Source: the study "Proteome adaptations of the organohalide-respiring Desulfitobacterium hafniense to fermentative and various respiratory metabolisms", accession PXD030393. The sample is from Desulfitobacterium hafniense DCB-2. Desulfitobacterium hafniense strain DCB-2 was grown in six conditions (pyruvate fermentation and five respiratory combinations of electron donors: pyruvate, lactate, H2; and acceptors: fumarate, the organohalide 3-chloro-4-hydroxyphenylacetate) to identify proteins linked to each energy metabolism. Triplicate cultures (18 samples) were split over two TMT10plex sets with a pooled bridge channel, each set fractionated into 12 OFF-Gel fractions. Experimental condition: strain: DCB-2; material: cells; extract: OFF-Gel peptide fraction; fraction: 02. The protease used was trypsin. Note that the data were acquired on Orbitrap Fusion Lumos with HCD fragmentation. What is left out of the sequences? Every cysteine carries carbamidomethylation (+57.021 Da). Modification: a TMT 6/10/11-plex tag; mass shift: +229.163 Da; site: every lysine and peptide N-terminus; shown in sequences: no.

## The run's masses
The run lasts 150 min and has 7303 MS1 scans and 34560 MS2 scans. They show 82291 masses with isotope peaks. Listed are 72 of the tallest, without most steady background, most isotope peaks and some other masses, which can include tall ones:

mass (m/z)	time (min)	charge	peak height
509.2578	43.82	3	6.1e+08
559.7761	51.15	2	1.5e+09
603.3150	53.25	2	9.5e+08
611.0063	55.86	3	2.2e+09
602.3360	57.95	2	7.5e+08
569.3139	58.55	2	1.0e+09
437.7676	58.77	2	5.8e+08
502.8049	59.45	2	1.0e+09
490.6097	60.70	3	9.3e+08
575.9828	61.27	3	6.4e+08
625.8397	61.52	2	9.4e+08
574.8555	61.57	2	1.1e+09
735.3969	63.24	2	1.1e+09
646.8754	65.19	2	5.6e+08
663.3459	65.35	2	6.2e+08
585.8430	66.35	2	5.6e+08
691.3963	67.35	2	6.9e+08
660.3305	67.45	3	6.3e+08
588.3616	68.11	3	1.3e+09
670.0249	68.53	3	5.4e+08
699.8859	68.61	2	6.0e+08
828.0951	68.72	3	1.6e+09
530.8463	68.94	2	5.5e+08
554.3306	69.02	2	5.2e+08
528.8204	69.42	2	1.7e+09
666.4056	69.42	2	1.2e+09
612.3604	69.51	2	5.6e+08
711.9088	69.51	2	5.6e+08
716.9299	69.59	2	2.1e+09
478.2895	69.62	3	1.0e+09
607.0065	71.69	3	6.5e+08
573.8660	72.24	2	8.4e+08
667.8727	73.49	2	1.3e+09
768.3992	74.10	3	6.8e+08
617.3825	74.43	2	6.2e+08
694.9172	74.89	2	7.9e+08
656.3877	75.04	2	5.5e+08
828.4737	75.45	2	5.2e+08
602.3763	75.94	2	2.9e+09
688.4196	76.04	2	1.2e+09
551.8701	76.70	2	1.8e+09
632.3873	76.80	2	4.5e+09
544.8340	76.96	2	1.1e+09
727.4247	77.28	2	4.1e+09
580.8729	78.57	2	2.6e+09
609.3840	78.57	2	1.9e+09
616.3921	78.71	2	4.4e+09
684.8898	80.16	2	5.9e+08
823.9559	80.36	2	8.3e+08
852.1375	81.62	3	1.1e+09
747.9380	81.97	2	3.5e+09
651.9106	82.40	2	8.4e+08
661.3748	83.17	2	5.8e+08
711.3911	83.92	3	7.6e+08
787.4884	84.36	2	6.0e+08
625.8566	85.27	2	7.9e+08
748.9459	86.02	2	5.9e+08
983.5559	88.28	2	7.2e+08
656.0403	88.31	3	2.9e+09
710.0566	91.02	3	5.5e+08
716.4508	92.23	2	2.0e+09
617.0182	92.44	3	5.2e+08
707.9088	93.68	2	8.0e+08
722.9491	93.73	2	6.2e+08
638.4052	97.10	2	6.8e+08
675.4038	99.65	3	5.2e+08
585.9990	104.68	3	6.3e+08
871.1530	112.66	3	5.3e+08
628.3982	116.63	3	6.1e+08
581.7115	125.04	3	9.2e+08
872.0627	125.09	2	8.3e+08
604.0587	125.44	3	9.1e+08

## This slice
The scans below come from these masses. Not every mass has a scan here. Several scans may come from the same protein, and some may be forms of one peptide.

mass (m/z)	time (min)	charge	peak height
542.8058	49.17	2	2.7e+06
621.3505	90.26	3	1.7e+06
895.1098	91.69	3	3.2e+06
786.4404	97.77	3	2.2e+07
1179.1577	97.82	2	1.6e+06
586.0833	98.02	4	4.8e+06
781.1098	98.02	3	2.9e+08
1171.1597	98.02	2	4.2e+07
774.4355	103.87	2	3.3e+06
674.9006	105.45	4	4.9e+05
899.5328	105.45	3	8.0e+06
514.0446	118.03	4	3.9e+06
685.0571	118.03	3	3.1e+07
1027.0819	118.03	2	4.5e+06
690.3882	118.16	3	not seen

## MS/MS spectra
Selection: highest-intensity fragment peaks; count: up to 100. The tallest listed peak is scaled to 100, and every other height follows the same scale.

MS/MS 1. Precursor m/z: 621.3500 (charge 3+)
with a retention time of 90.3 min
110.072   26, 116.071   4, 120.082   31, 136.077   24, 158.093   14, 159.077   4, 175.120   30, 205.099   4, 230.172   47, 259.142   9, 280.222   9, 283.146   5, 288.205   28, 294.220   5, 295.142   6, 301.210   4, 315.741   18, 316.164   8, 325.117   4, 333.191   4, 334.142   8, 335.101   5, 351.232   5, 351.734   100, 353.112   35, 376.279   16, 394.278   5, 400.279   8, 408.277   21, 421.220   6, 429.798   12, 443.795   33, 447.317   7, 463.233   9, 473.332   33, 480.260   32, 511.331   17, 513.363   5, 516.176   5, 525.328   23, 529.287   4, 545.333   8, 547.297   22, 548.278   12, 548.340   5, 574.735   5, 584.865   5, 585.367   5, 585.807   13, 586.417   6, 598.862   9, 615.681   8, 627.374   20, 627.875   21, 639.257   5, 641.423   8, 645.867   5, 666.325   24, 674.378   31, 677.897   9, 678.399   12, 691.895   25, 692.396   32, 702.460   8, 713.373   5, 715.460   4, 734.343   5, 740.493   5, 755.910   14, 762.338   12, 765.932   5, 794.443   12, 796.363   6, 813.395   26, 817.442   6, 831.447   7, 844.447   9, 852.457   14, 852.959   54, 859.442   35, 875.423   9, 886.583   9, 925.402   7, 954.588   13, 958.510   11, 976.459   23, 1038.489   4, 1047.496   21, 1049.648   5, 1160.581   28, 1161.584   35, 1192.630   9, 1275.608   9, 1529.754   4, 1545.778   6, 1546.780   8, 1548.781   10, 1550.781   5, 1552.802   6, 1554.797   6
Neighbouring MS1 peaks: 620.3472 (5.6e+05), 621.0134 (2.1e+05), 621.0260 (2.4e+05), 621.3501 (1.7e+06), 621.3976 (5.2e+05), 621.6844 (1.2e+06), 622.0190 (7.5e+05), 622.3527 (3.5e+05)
Interpretation: KDLAYFGEFGTR
Estimated confidence: secure
Protein: Redox-sensing transcriptional repressor Rex (rex, B8FVF9)
Fragment annotation: 120.082 (immonium F) | 136.077 (immonium Y) | 158.093 (y1-17) | 159.077 (int. GT) | 175.120 (y1) | 205.099 (int. FG) | 230.172 (intact tag) | 259.142 (y2-17) | 294.220 (b1^2+) | 316.164 (y3-17) | 333.191 (y3) | 334.142 (int. FGE) | 351.734 (b2^2+) | 408.277 (b3^2+) | 443.795 (b4^2+) | 463.233 (y4-17) | 480.260 (y4) | 525.328 (b5^2+) | 598.862 (b6^2+) | 627.374 (b7^2+) | 627.875 (b7^2+ isotope) | 666.325 (y6) | 691.895 (b8^2+) | 692.396 (b8^2+ isotope) | 702.460 (b2) | 796.363 (y7-17) | 813.395 (y7) | 886.583 (b4) | 976.459 (y8) | 1047.496 (y9) | 1049.648 (b5) | 1160.581 (y10) | 1161.584 (y10 isotope) | 1275.608 (y11)

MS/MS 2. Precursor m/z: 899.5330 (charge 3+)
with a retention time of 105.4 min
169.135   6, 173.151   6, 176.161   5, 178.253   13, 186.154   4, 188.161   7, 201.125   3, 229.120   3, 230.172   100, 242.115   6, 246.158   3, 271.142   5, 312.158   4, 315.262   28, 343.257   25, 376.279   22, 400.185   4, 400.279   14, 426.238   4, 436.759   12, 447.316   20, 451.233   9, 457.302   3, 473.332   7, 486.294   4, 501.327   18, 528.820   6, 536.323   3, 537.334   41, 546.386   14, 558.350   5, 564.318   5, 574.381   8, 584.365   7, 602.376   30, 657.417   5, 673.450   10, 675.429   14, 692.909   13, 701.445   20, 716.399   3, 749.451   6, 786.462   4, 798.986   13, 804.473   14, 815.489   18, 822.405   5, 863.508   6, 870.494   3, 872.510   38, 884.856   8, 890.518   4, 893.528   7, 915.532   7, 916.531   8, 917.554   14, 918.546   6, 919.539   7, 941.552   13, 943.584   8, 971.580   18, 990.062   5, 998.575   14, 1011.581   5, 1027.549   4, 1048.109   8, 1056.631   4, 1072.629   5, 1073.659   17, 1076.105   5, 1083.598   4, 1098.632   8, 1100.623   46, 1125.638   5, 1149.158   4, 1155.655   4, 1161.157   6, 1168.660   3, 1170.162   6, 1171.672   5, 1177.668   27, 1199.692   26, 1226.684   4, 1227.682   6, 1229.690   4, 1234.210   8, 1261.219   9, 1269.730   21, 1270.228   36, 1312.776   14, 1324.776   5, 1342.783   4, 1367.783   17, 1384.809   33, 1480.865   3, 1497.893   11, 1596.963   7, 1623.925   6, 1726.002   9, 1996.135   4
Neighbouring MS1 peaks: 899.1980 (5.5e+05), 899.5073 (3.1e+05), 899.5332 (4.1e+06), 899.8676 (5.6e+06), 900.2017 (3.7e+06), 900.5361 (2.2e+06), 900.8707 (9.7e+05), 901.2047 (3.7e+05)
Interpretation: IGTTVNGVEVLPVDRLEEVAK
Estimated confidence: secure
Protein: Redox-sensing transcriptional repressor Rex (rex, B8FVF9)
Fragment annotation: 201.125 (int. TV) | 229.120 (int. VE) | 230.172 (intact tag) | 271.142 (int. VNG) | 312.158 (int. PVD) | 315.262 (a1) | 343.257 (b1) | 376.279 (y1) | 400.185 (int. NGVE) | 400.279 (b2) | 447.316 (y2) | 473.332 (a3) | 501.327 (b3) | 528.820 (y7-17^2+) | 537.334 (y7^2+) | 546.386 (y3) | 574.381 (a4) | 584.365 (b4-18) | 602.376 (b4) | 657.417 (y4-18) | 673.450 (a5) | 675.429 (y4) | 692.909 (y10^2+) | 701.445 (b5) | 749.451 (y11^2+) | 786.462 (y5-18) | 798.986 (y12^2+) | 804.473 (y5) | 815.489 (b6) | 863.508 (y13^2+) | 872.510 (b7) | 890.518 (b15^2+) | 893.528 (prec-18^3+) | 917.554 (y6) | 941.552 (y15^2+) | 943.584 (a8) | 971.580 (b8) | 990.062 (y16-17^2+) | 998.575 (y16^2+) | 1011.581 (b17^2+) | 1048.109 (y17^2+) | 1056.631 (y7-17) | 1072.629 (a9) | 1073.659 (y7) | 1076.105 (b18^2+) | 1083.598 (b9-17) | 1098.632 (y18^2+) | 1100.623 (b9) | 1125.638 (b19^2+) | 1149.158 (y19^2+) | 1161.157 (b20^2+) | 1168.660 (y20-18^2+) | 1177.668 (y20^2+) | 1199.692 (b10) | 1312.776 (b11) | 1367.783 (y10-17) | 1384.809 (y10) | 1480.865 (y11-17) | 1497.893 (y11) | 1596.963 (y12) | 1623.925 (b14) | 1726.002 (y13) | 1996.135 (y16)

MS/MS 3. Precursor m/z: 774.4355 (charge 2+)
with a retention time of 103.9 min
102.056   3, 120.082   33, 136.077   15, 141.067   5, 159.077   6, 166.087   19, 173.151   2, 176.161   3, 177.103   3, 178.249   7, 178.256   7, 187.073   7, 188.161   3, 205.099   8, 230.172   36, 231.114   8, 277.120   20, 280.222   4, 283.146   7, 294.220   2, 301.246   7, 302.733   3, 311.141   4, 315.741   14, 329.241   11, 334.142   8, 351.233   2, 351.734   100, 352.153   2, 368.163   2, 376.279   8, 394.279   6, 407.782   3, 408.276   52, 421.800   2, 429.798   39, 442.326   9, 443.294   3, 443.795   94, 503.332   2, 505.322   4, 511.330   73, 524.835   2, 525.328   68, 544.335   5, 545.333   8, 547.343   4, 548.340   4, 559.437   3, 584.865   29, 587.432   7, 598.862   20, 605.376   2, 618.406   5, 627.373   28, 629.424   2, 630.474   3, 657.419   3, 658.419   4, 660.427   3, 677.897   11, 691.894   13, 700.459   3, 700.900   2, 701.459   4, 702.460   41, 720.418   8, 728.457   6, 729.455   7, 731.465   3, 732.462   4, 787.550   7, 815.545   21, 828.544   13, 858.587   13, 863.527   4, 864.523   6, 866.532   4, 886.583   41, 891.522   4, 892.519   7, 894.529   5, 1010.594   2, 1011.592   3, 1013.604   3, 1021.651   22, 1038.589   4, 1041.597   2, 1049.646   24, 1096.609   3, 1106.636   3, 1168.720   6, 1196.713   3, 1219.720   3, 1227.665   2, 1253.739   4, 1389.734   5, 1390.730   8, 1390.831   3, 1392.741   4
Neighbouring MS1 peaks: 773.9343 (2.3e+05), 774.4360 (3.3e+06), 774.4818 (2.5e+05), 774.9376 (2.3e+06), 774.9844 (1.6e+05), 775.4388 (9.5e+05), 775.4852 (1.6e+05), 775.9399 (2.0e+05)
Against scan 1, this peptide measures about 314.17 Da lighter. Shared peaks include scan 1's b2, b4, b4^2+, b5, b5^2+, b6^2+, b7^2+ and b8^2+. Shifted by that mass: scan 1's y4 to 166.087 (y1 here), y6 to 352.153 (y3 here).
Interpretation: KDLAYFGEF
Estimated confidence: secure
Protein: Redox-sensing transcriptional repressor Rex (rex, B8FVF9)
Fragment annotation: 102.056 (immonium E) | 120.082 (immonium F) | 136.077 (immonium Y) | 159.077 (int. GE-28) | 166.087 (y1) | 177.103 (int. FG-28) | 187.073 (int. GE) | 205.099 (int. FG) | 230.172 (intact tag) | 277.120 (y2-18) | 283.146 (int. YF-28) | 311.141 (int. YF) | 334.142 (y3-18) | 352.153 (y3) | 368.163 (int. YFG) | 443.795 (b4^2+) | 525.328 (b5^2+) | 559.437 (a1) | 587.432 (b1) | 598.862 (b6^2+) | 627.373 (b7^2+) | 691.894 (b8^2+) | 702.460 (b2) | 787.550 (a3) | 815.545 (b3) | 858.587 (a4) | 886.583 (b4) | 1021.651 (a5) | 1049.646 (b5) | 1168.720 (a6) | 1196.713 (b6) | 1253.739 (b7)

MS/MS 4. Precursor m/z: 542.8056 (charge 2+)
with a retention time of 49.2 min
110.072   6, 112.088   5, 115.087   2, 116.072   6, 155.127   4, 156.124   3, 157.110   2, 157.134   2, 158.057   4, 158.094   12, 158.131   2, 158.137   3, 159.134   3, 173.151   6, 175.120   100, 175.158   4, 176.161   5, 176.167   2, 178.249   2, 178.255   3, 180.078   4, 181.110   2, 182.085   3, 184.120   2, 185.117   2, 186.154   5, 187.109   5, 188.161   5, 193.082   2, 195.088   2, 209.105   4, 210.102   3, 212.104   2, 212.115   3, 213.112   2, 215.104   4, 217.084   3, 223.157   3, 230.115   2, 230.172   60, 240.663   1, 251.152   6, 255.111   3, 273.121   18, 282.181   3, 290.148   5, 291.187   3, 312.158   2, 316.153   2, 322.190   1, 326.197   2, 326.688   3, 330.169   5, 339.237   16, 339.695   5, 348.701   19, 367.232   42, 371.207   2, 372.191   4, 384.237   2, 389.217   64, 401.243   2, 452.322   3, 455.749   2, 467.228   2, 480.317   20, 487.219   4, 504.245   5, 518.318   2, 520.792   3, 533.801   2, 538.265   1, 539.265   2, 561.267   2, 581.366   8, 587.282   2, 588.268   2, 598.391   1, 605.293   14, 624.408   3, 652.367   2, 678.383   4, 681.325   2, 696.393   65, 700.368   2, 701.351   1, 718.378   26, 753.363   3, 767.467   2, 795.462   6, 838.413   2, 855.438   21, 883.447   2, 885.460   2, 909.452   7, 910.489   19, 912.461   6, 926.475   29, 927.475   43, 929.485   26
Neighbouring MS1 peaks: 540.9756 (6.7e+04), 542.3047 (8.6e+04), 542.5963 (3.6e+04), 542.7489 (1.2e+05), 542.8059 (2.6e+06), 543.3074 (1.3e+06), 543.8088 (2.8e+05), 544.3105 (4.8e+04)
Interpretation: HLTDVDR
Estimated confidence: secure
Protein: Redox-sensing transcriptional repressor Rex (rex, B8FVF9)
Fragment annotation: 110.072 (immonium H) | 112.088 (immonium R-17) | 157.110 (y1-18) | 158.094 (y1-17) | 175.120 (y1) | 187.109 (int. DV-28) | 215.104 (int. DV) | 217.084 (int. TD) | 230.172 (intact tag) | 273.121 (y2-17) | 290.148 (y2) | 312.158 (int. LTD-18) | 316.153 (int. TDV) | 330.169 (int. LTD) | 339.237 (a1) | 339.695 (b4-18^2+) | 348.701 (b4^2+) | 367.232 (b1) | 371.207 (y3-18) | 372.191 (y3-17) | 389.217 (y3) | 452.322 (a2) | 455.749 (b6^2+) | 480.317 (b2) | 487.219 (y4-17) | 504.245 (y4) | 533.801 (prec-18^2+) | 581.366 (b3) | 587.282 (y5-18) | 588.268 (y5-17) | 605.293 (y5) | 678.383 (b4-18) | 696.393 (b4) | 700.368 (y6-18) | 701.351 (y6-17) | 718.378 (y6) | 767.467 (a5) | 795.462 (b5) | 910.489 (b6)

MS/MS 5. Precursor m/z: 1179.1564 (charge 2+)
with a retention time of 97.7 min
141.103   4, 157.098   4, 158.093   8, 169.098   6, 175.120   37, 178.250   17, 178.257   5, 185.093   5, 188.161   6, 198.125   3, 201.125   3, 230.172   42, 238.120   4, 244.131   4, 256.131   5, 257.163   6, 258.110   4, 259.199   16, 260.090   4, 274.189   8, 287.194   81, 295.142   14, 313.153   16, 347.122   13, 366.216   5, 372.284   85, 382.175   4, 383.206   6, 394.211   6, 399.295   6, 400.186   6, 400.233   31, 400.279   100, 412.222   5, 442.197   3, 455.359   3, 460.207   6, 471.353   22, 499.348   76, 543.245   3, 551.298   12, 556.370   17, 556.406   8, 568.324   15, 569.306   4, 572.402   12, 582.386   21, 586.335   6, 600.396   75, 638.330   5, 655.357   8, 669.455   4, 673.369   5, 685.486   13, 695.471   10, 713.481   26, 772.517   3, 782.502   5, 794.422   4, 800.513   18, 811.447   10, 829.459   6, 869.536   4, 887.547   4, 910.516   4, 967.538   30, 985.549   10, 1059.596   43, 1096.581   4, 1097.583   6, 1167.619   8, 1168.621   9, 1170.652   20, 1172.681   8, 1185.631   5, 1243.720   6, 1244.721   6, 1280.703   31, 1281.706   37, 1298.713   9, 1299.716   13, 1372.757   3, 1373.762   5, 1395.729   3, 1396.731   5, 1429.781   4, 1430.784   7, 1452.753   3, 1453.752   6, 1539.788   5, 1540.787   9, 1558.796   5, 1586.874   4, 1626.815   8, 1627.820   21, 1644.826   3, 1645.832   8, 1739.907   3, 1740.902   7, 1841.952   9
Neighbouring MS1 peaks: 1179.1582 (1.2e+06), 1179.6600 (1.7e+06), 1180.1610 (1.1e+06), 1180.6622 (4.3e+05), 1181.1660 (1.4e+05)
Interpretation: GIVTISSGDIAEGVGVSP[Oxidation]AQVR
Estimated confidence: favoured
Protein: Redox-sensing transcriptional repressor Rex (rex, B8FVF9), if the peptide is right
Fragment annotation: 157.098 (int. GV) | 158.093 (y1-17) | 175.120 (y1) | 185.093 (int. P[Oxidation]A) | 201.125 (int. VT) | 230.172 (intact tag) | 244.131 (int. GVS) | 257.163 (y2-17) | 258.110 (int. AEG) | 259.199 (a1) | 260.090 (int. SGD) | 274.189 (y2) | 287.194 (b1) | 313.153 (int. P[Oxidation]AQ) | 347.122 (int. SSGD) | 372.284 (a2) | 400.186 (int. SP[Oxidation]AQ) | 400.279 (b2) | 412.222 (int. P[Oxidation]AQV) | 471.353 (a3) | 499.348 (b3) | 569.306 (y5-17) | 572.402 (a4) | 582.386 (b4-18) | 586.335 (y5) | 600.396 (b4) | 655.357 (y6-18) | 673.369 (y6) | 685.486 (a5) | 695.471 (b5-18) | 713.481 (b5) | 772.517 (a6) | 782.502 (b6-18) | 800.513 (b6) | 811.447 (y8-18) | 829.459 (y8) | 869.536 (b7-18) | 887.547 (b7) | 910.516 (y9-18) | 967.538 (y10-18) | 985.549 (y10) | 1059.596 (b9) | 1096.581 (y11-18) | 1167.619 (y12-18) | 1168.621 (y12-18 isotope) | 1170.652 (prec-17^2+) | 1172.681 (b10) | 1185.631 (y12) | 1243.720 (b11) | 1244.721 (b11 isotope) | 1280.703 (y13-18) | 1281.706 (y13-18 isotope) | 1298.713 (y13) | 1299.716 (y13 isotope) | 1372.757 (b12) | 1373.762 (b12 isotope) | 1395.729 (y14-18) | 1429.781 (b13) | 1430.784 (b13 isotope) | 1452.753 (y15-18) | 1539.788 (y16-18) | 1626.815 (y17-18) | 1644.826 (y17) | 1739.907 (y18-18) | 1740.902 (y18-17) | 1841.952 (y19-17)

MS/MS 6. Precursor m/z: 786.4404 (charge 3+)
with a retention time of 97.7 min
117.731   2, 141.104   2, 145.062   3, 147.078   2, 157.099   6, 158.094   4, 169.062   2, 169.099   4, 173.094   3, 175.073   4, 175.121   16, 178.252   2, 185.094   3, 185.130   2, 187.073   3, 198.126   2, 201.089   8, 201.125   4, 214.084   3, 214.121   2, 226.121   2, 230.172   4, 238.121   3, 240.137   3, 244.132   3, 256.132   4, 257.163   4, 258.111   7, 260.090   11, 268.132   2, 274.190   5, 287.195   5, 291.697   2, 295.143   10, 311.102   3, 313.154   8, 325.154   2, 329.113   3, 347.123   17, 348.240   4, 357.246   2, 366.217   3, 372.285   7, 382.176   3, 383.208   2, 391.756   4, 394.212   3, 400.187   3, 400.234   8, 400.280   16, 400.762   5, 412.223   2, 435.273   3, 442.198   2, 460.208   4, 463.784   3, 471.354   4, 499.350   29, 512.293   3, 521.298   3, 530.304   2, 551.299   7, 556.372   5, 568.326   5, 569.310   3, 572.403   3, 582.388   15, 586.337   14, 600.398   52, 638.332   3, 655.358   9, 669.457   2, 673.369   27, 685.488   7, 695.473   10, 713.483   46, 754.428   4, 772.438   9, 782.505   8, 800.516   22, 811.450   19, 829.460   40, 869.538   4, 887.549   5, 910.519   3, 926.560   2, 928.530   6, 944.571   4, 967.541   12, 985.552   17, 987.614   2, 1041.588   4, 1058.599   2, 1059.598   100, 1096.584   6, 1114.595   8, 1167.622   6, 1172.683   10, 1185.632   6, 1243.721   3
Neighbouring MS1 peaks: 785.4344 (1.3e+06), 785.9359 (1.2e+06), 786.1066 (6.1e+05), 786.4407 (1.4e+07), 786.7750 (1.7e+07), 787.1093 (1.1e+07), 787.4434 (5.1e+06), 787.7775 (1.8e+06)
Interpretation: GIVTISSGDIAEGVGVSP[Oxidation]AQVR
Estimated confidence: favoured
Protein: Redox-sensing transcriptional repressor Rex (rex, B8FVF9), if the peptide is right
Fragment annotation: 145.062 (int. SG) | 147.078 (int. SS-28) | 157.099 (int. GV) | 158.094 (y1-17) | 169.062 (int. EG-18) | 173.094 (int. AE-28) | 175.073 (int. SS) | 175.121 (y1) | 185.094 (int. P[Oxidation]A) | 185.130 (int. IA) | 187.073 (int. EG) | 201.089 (int. AE) | 201.125 (int. VT) | 214.121 (int. GVG) | 226.121 (int. GVS-18) | 230.172 (intact tag) | 244.132 (int. GVS) | 257.163 (y2-17) | 258.111 (int. AEG) | 260.090 (int. SGD) | 274.190 (y2) | 287.195 (b1) | 313.154 (int. P[Oxidation]AQ) | 347.123 (int. SSGD) | 372.285 (a2) | 400.187 (int. SP[Oxidation]AQ) | 400.280 (b2) | 412.223 (int. P[Oxidation]AQV) | 471.354 (a3) | 499.350 (b3) | 569.310 (y5-17) | 572.403 (a4) | 582.388 (b4-18) | 586.337 (y5) | 600.398 (b4) | 655.358 (y6-18) | 673.369 (y6) | 685.488 (a5) | 695.473 (b5-18) | 713.483 (b5) | 754.428 (y7-18) | 772.438 (y7) | 782.505 (b6-18) | 800.516 (b6) | 811.450 (y8-18) | 829.460 (y8) | 869.538 (b7-18) | 887.549 (b7) | 910.519 (y9-18) | 926.560 (b8-18) | 928.530 (y9) | 944.571 (b8) | 967.541 (y10-18) | 985.552 (y10) | 1041.588 (b9-18) | 1059.598 (b9) | 1096.584 (y11-18) | 1114.595 (y11) | 1167.622 (y12-18) | 1172.683 (b10) | 1185.632 (y12) | 1243.721 (b11)

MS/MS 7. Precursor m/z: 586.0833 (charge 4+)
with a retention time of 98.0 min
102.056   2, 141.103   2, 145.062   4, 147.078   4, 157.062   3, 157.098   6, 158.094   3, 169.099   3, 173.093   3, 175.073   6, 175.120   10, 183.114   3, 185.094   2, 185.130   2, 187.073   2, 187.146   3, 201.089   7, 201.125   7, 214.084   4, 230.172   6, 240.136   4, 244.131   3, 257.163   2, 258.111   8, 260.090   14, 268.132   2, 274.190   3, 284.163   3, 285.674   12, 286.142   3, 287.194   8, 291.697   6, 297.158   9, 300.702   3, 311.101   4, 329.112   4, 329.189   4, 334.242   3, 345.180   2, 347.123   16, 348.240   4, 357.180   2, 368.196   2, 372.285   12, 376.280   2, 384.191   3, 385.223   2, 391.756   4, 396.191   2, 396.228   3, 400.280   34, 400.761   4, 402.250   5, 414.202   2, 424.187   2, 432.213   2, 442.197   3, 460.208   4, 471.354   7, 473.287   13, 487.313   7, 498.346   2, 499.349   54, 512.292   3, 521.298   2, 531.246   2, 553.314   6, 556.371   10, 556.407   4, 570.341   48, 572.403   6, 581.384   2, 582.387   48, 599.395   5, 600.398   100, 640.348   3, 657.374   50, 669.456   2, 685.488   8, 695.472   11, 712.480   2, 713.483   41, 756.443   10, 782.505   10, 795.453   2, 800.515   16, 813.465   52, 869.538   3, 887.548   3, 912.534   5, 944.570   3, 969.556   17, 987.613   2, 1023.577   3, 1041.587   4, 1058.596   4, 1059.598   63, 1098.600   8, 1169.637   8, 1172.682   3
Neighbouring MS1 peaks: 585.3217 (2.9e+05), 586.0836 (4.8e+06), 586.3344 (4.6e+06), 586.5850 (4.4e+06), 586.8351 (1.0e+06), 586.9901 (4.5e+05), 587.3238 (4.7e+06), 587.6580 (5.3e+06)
Interpretation: GIVTISSGDIAEGVGVSPAQVR
Estimated confidence: secure
Protein: Redox-sensing transcriptional repressor Rex (rex, B8FVF9)
Fragment annotation: 102.056 (immonium E) | 141.103 (int. PA-28) | 145.062 (int. SG) | 147.078 (int. SS-28) | 157.062 (int. SS-18) | 157.098 (int. GV) | 158.094 (y1-17) | 169.099 (int. PA) | 173.093 (int. AE-28) | 175.073 (int. SS) | 175.120 (y1) | 183.114 (int. VT-18) | 185.094 (int. SP) | 185.130 (int. IA) | 187.073 (int. EG) | 201.089 (int. AE) | 201.125 (int. VT) | 230.172 (intact tag) | 244.131 (int. GVS) | 257.163 (y2-17) | 258.111 (int. AEG) | 260.090 (int. SGD) | 274.190 (y2) | 284.163 (int. VSP) | 285.674 (y5^2+) | 286.142 (int. GDI) | 287.194 (b1) | 297.158 (int. PAQ) | 329.189 (y6^2+) | 345.180 (int. ISSG) | 347.123 (int. SSGD) | 357.180 (int. GDIA) | 372.285 (a2) | 384.191 (int. SPAQ) | 385.223 (y3-17) | 396.228 (int. PAQV) | 400.280 (b2) | 402.250 (y3) | 471.354 (a3) | 473.287 (y4) | 499.349 (b3) | 553.314 (y5-17) | 570.341 (y5) | 572.403 (a4) | 582.387 (b4-18) | 600.398 (b4) | 640.348 (y6-17) | 657.374 (y6) | 685.488 (a5) | 695.472 (b5-18) | 713.483 (b5) | 756.443 (y7) | 782.505 (b6-18) | 795.453 (y8-18) | 800.515 (b6) | 813.465 (y8) | 869.538 (b7-18) | 887.548 (b7) | 912.534 (y9) | 944.570 (b8) | 969.556 (y10) | 1041.587 (b9-18) | 1059.598 (b9) | 1098.600 (y11) | 1169.637 (y12) | 1172.682 (b10)

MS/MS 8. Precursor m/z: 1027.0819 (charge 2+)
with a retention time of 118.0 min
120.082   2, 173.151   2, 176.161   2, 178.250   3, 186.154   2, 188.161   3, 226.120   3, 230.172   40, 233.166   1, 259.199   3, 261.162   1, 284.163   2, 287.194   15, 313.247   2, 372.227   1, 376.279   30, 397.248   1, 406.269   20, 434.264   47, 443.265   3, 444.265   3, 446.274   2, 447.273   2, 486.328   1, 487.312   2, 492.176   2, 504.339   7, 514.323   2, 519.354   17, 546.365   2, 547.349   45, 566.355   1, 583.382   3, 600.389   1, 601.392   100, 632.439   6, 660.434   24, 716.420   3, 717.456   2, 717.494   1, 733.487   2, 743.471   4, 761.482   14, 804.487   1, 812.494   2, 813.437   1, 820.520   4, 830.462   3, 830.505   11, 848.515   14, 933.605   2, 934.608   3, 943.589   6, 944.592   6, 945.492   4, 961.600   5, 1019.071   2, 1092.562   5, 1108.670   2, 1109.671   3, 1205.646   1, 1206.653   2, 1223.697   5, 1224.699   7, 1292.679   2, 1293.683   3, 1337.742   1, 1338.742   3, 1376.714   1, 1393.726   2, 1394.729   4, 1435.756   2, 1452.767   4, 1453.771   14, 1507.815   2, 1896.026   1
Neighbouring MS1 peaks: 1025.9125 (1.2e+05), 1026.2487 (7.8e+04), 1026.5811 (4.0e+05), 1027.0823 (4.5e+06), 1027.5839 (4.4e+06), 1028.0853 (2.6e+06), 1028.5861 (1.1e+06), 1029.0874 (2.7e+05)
Interpretation: GFIITSIFDNDPQK
Estimated confidence: secure
Protein: Redox-sensing transcriptional repressor Rex (rex, B8FVF9)
Fragment annotation: 120.082 (immonium F) | 226.120 (int. PQ) | 230.172 (intact tag) | 233.166 (int. FI-28) | 259.199 (a1) | 261.162 (int. FI) | 287.194 (b1) | 376.279 (y1) | 406.269 (a2) | 434.264 (b2) | 486.328 (y2-18) | 487.312 (y2-17) | 492.176 (int. FDND) | 504.339 (y2) | 519.354 (a3) | 547.349 (b3) | 583.382 (y3-18) | 601.392 (y3) | 632.439 (a4) | 660.434 (b4) | 716.420 (y4) | 733.487 (a5) | 743.471 (b5-18) | 761.482 (b5) | 813.437 (y5-17) | 820.520 (a6) | 830.462 (y5) | 830.505 (b6-18) | 848.515 (b6) | 933.605 (a7) | 934.608 (a7 isotope) | 943.589 (b7-18) | 944.592 (b7-18 isotope) | 945.492 (y6) | 961.600 (b7) | 1092.562 (y7) | 1108.670 (b8) | 1205.646 (y8) | 1206.653 (y8 isotope) | 1223.697 (b9) | 1224.699 (b9 isotope) | 1292.679 (y9) | 1337.742 (b10) | 1393.726 (y10) | 1435.756 (b11-17) | 1452.767 (b11)

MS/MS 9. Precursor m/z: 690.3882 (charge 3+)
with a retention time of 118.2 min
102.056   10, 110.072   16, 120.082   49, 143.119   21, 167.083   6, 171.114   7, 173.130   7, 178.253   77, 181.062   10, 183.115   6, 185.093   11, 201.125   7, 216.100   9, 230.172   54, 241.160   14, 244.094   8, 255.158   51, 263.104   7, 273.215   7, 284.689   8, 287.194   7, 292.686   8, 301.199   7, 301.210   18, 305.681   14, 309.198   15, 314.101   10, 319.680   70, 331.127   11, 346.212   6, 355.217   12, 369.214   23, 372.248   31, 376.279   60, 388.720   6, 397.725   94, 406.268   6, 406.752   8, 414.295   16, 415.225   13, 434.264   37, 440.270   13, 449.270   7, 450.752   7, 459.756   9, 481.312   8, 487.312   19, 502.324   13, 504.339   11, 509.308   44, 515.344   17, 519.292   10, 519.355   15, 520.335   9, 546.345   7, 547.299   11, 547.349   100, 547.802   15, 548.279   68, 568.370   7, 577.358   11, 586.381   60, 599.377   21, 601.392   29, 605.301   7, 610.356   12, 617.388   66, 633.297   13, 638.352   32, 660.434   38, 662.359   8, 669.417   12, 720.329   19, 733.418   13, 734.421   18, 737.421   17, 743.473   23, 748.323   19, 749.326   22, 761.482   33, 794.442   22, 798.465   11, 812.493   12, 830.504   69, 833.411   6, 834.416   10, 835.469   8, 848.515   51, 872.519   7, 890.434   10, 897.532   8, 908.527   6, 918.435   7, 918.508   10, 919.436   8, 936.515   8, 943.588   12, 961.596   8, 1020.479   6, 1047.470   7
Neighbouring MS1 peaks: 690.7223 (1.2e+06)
Relative to scan 8, this peptide measures about 15.99 Da heavier. Recurring here: scan 8's b2, b3, b4, b5, b6, b7, y1 and y2. Shifted by that mass: scan 8's y3 to 617.388.
Interpretation: GFIITSIFDNDP[Oxidation]QK
Estimated confidence: favoured
Protein: Redox-sensing transcriptional repressor Rex (rex, B8FVF9), if the peptide is right
Fragment annotation: 120.082 (immonium F) | 230.172 (intact tag) | 287.194 (b1) | 309.198 (y3^2+) | 376.279 (y1) | 406.268 (a2) | 434.264 (b2) | 487.312 (y2-17) | 504.339 (y2) | 519.355 (a3) | 547.349 (b3) | 599.377 (y3-18) | 617.388 (y3) | 660.434 (b4) | 743.473 (b5-18) | 761.482 (b5) | 830.504 (b6-18) | 848.515 (b6) | 943.588 (b7-18) | 961.596 (b7)

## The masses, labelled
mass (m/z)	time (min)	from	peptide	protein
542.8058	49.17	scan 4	HLTDVDR	rex
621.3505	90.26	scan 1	KDLAYFGEFGTR	rex
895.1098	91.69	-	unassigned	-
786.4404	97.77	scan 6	GIVTISSGDIAEGVGVSP[Oxidation]AQVR (uncertain)	rex, if the peptide is right
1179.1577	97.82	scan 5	GIVTISSGDIAEGVGVSP[Oxidation]AQVR (uncertain)	rex, if the peptide is right
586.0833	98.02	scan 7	GIVTISSGDIAEGVGVSPAQVR	rex
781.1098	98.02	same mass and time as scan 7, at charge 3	GIVTISSGDIAEGVGVSPAQVR	rex
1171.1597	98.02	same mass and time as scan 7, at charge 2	GIVTISSGDIAEGVGVSPAQVR	rex
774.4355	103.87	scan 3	KDLAYFGEF	rex
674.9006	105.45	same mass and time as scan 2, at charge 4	IGTTVNGVEVLPVDRLEEVAK	rex
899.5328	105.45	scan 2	IGTTVNGVEVLPVDRLEEVAK	rex
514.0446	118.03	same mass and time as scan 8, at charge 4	GFIITSIFDNDPQK	rex
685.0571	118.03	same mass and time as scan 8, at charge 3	GFIITSIFDNDPQK	rex
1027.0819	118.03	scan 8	GFIITSIFDNDPQK	rex
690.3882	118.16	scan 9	GFIITSIFDNDP[Oxidation]QK (uncertain)	rex, if the peptide is right

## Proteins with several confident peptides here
- Scans 1, 2, 3, 4, 7 and 8: 6 peptides of Redox-sensing transcriptional repressor Rex (rex, B8FVF9). These scans cover residues 20-26, 28-61 and 108-142 of its 210 residues. Scans 5, 6 and 9 may belong here too.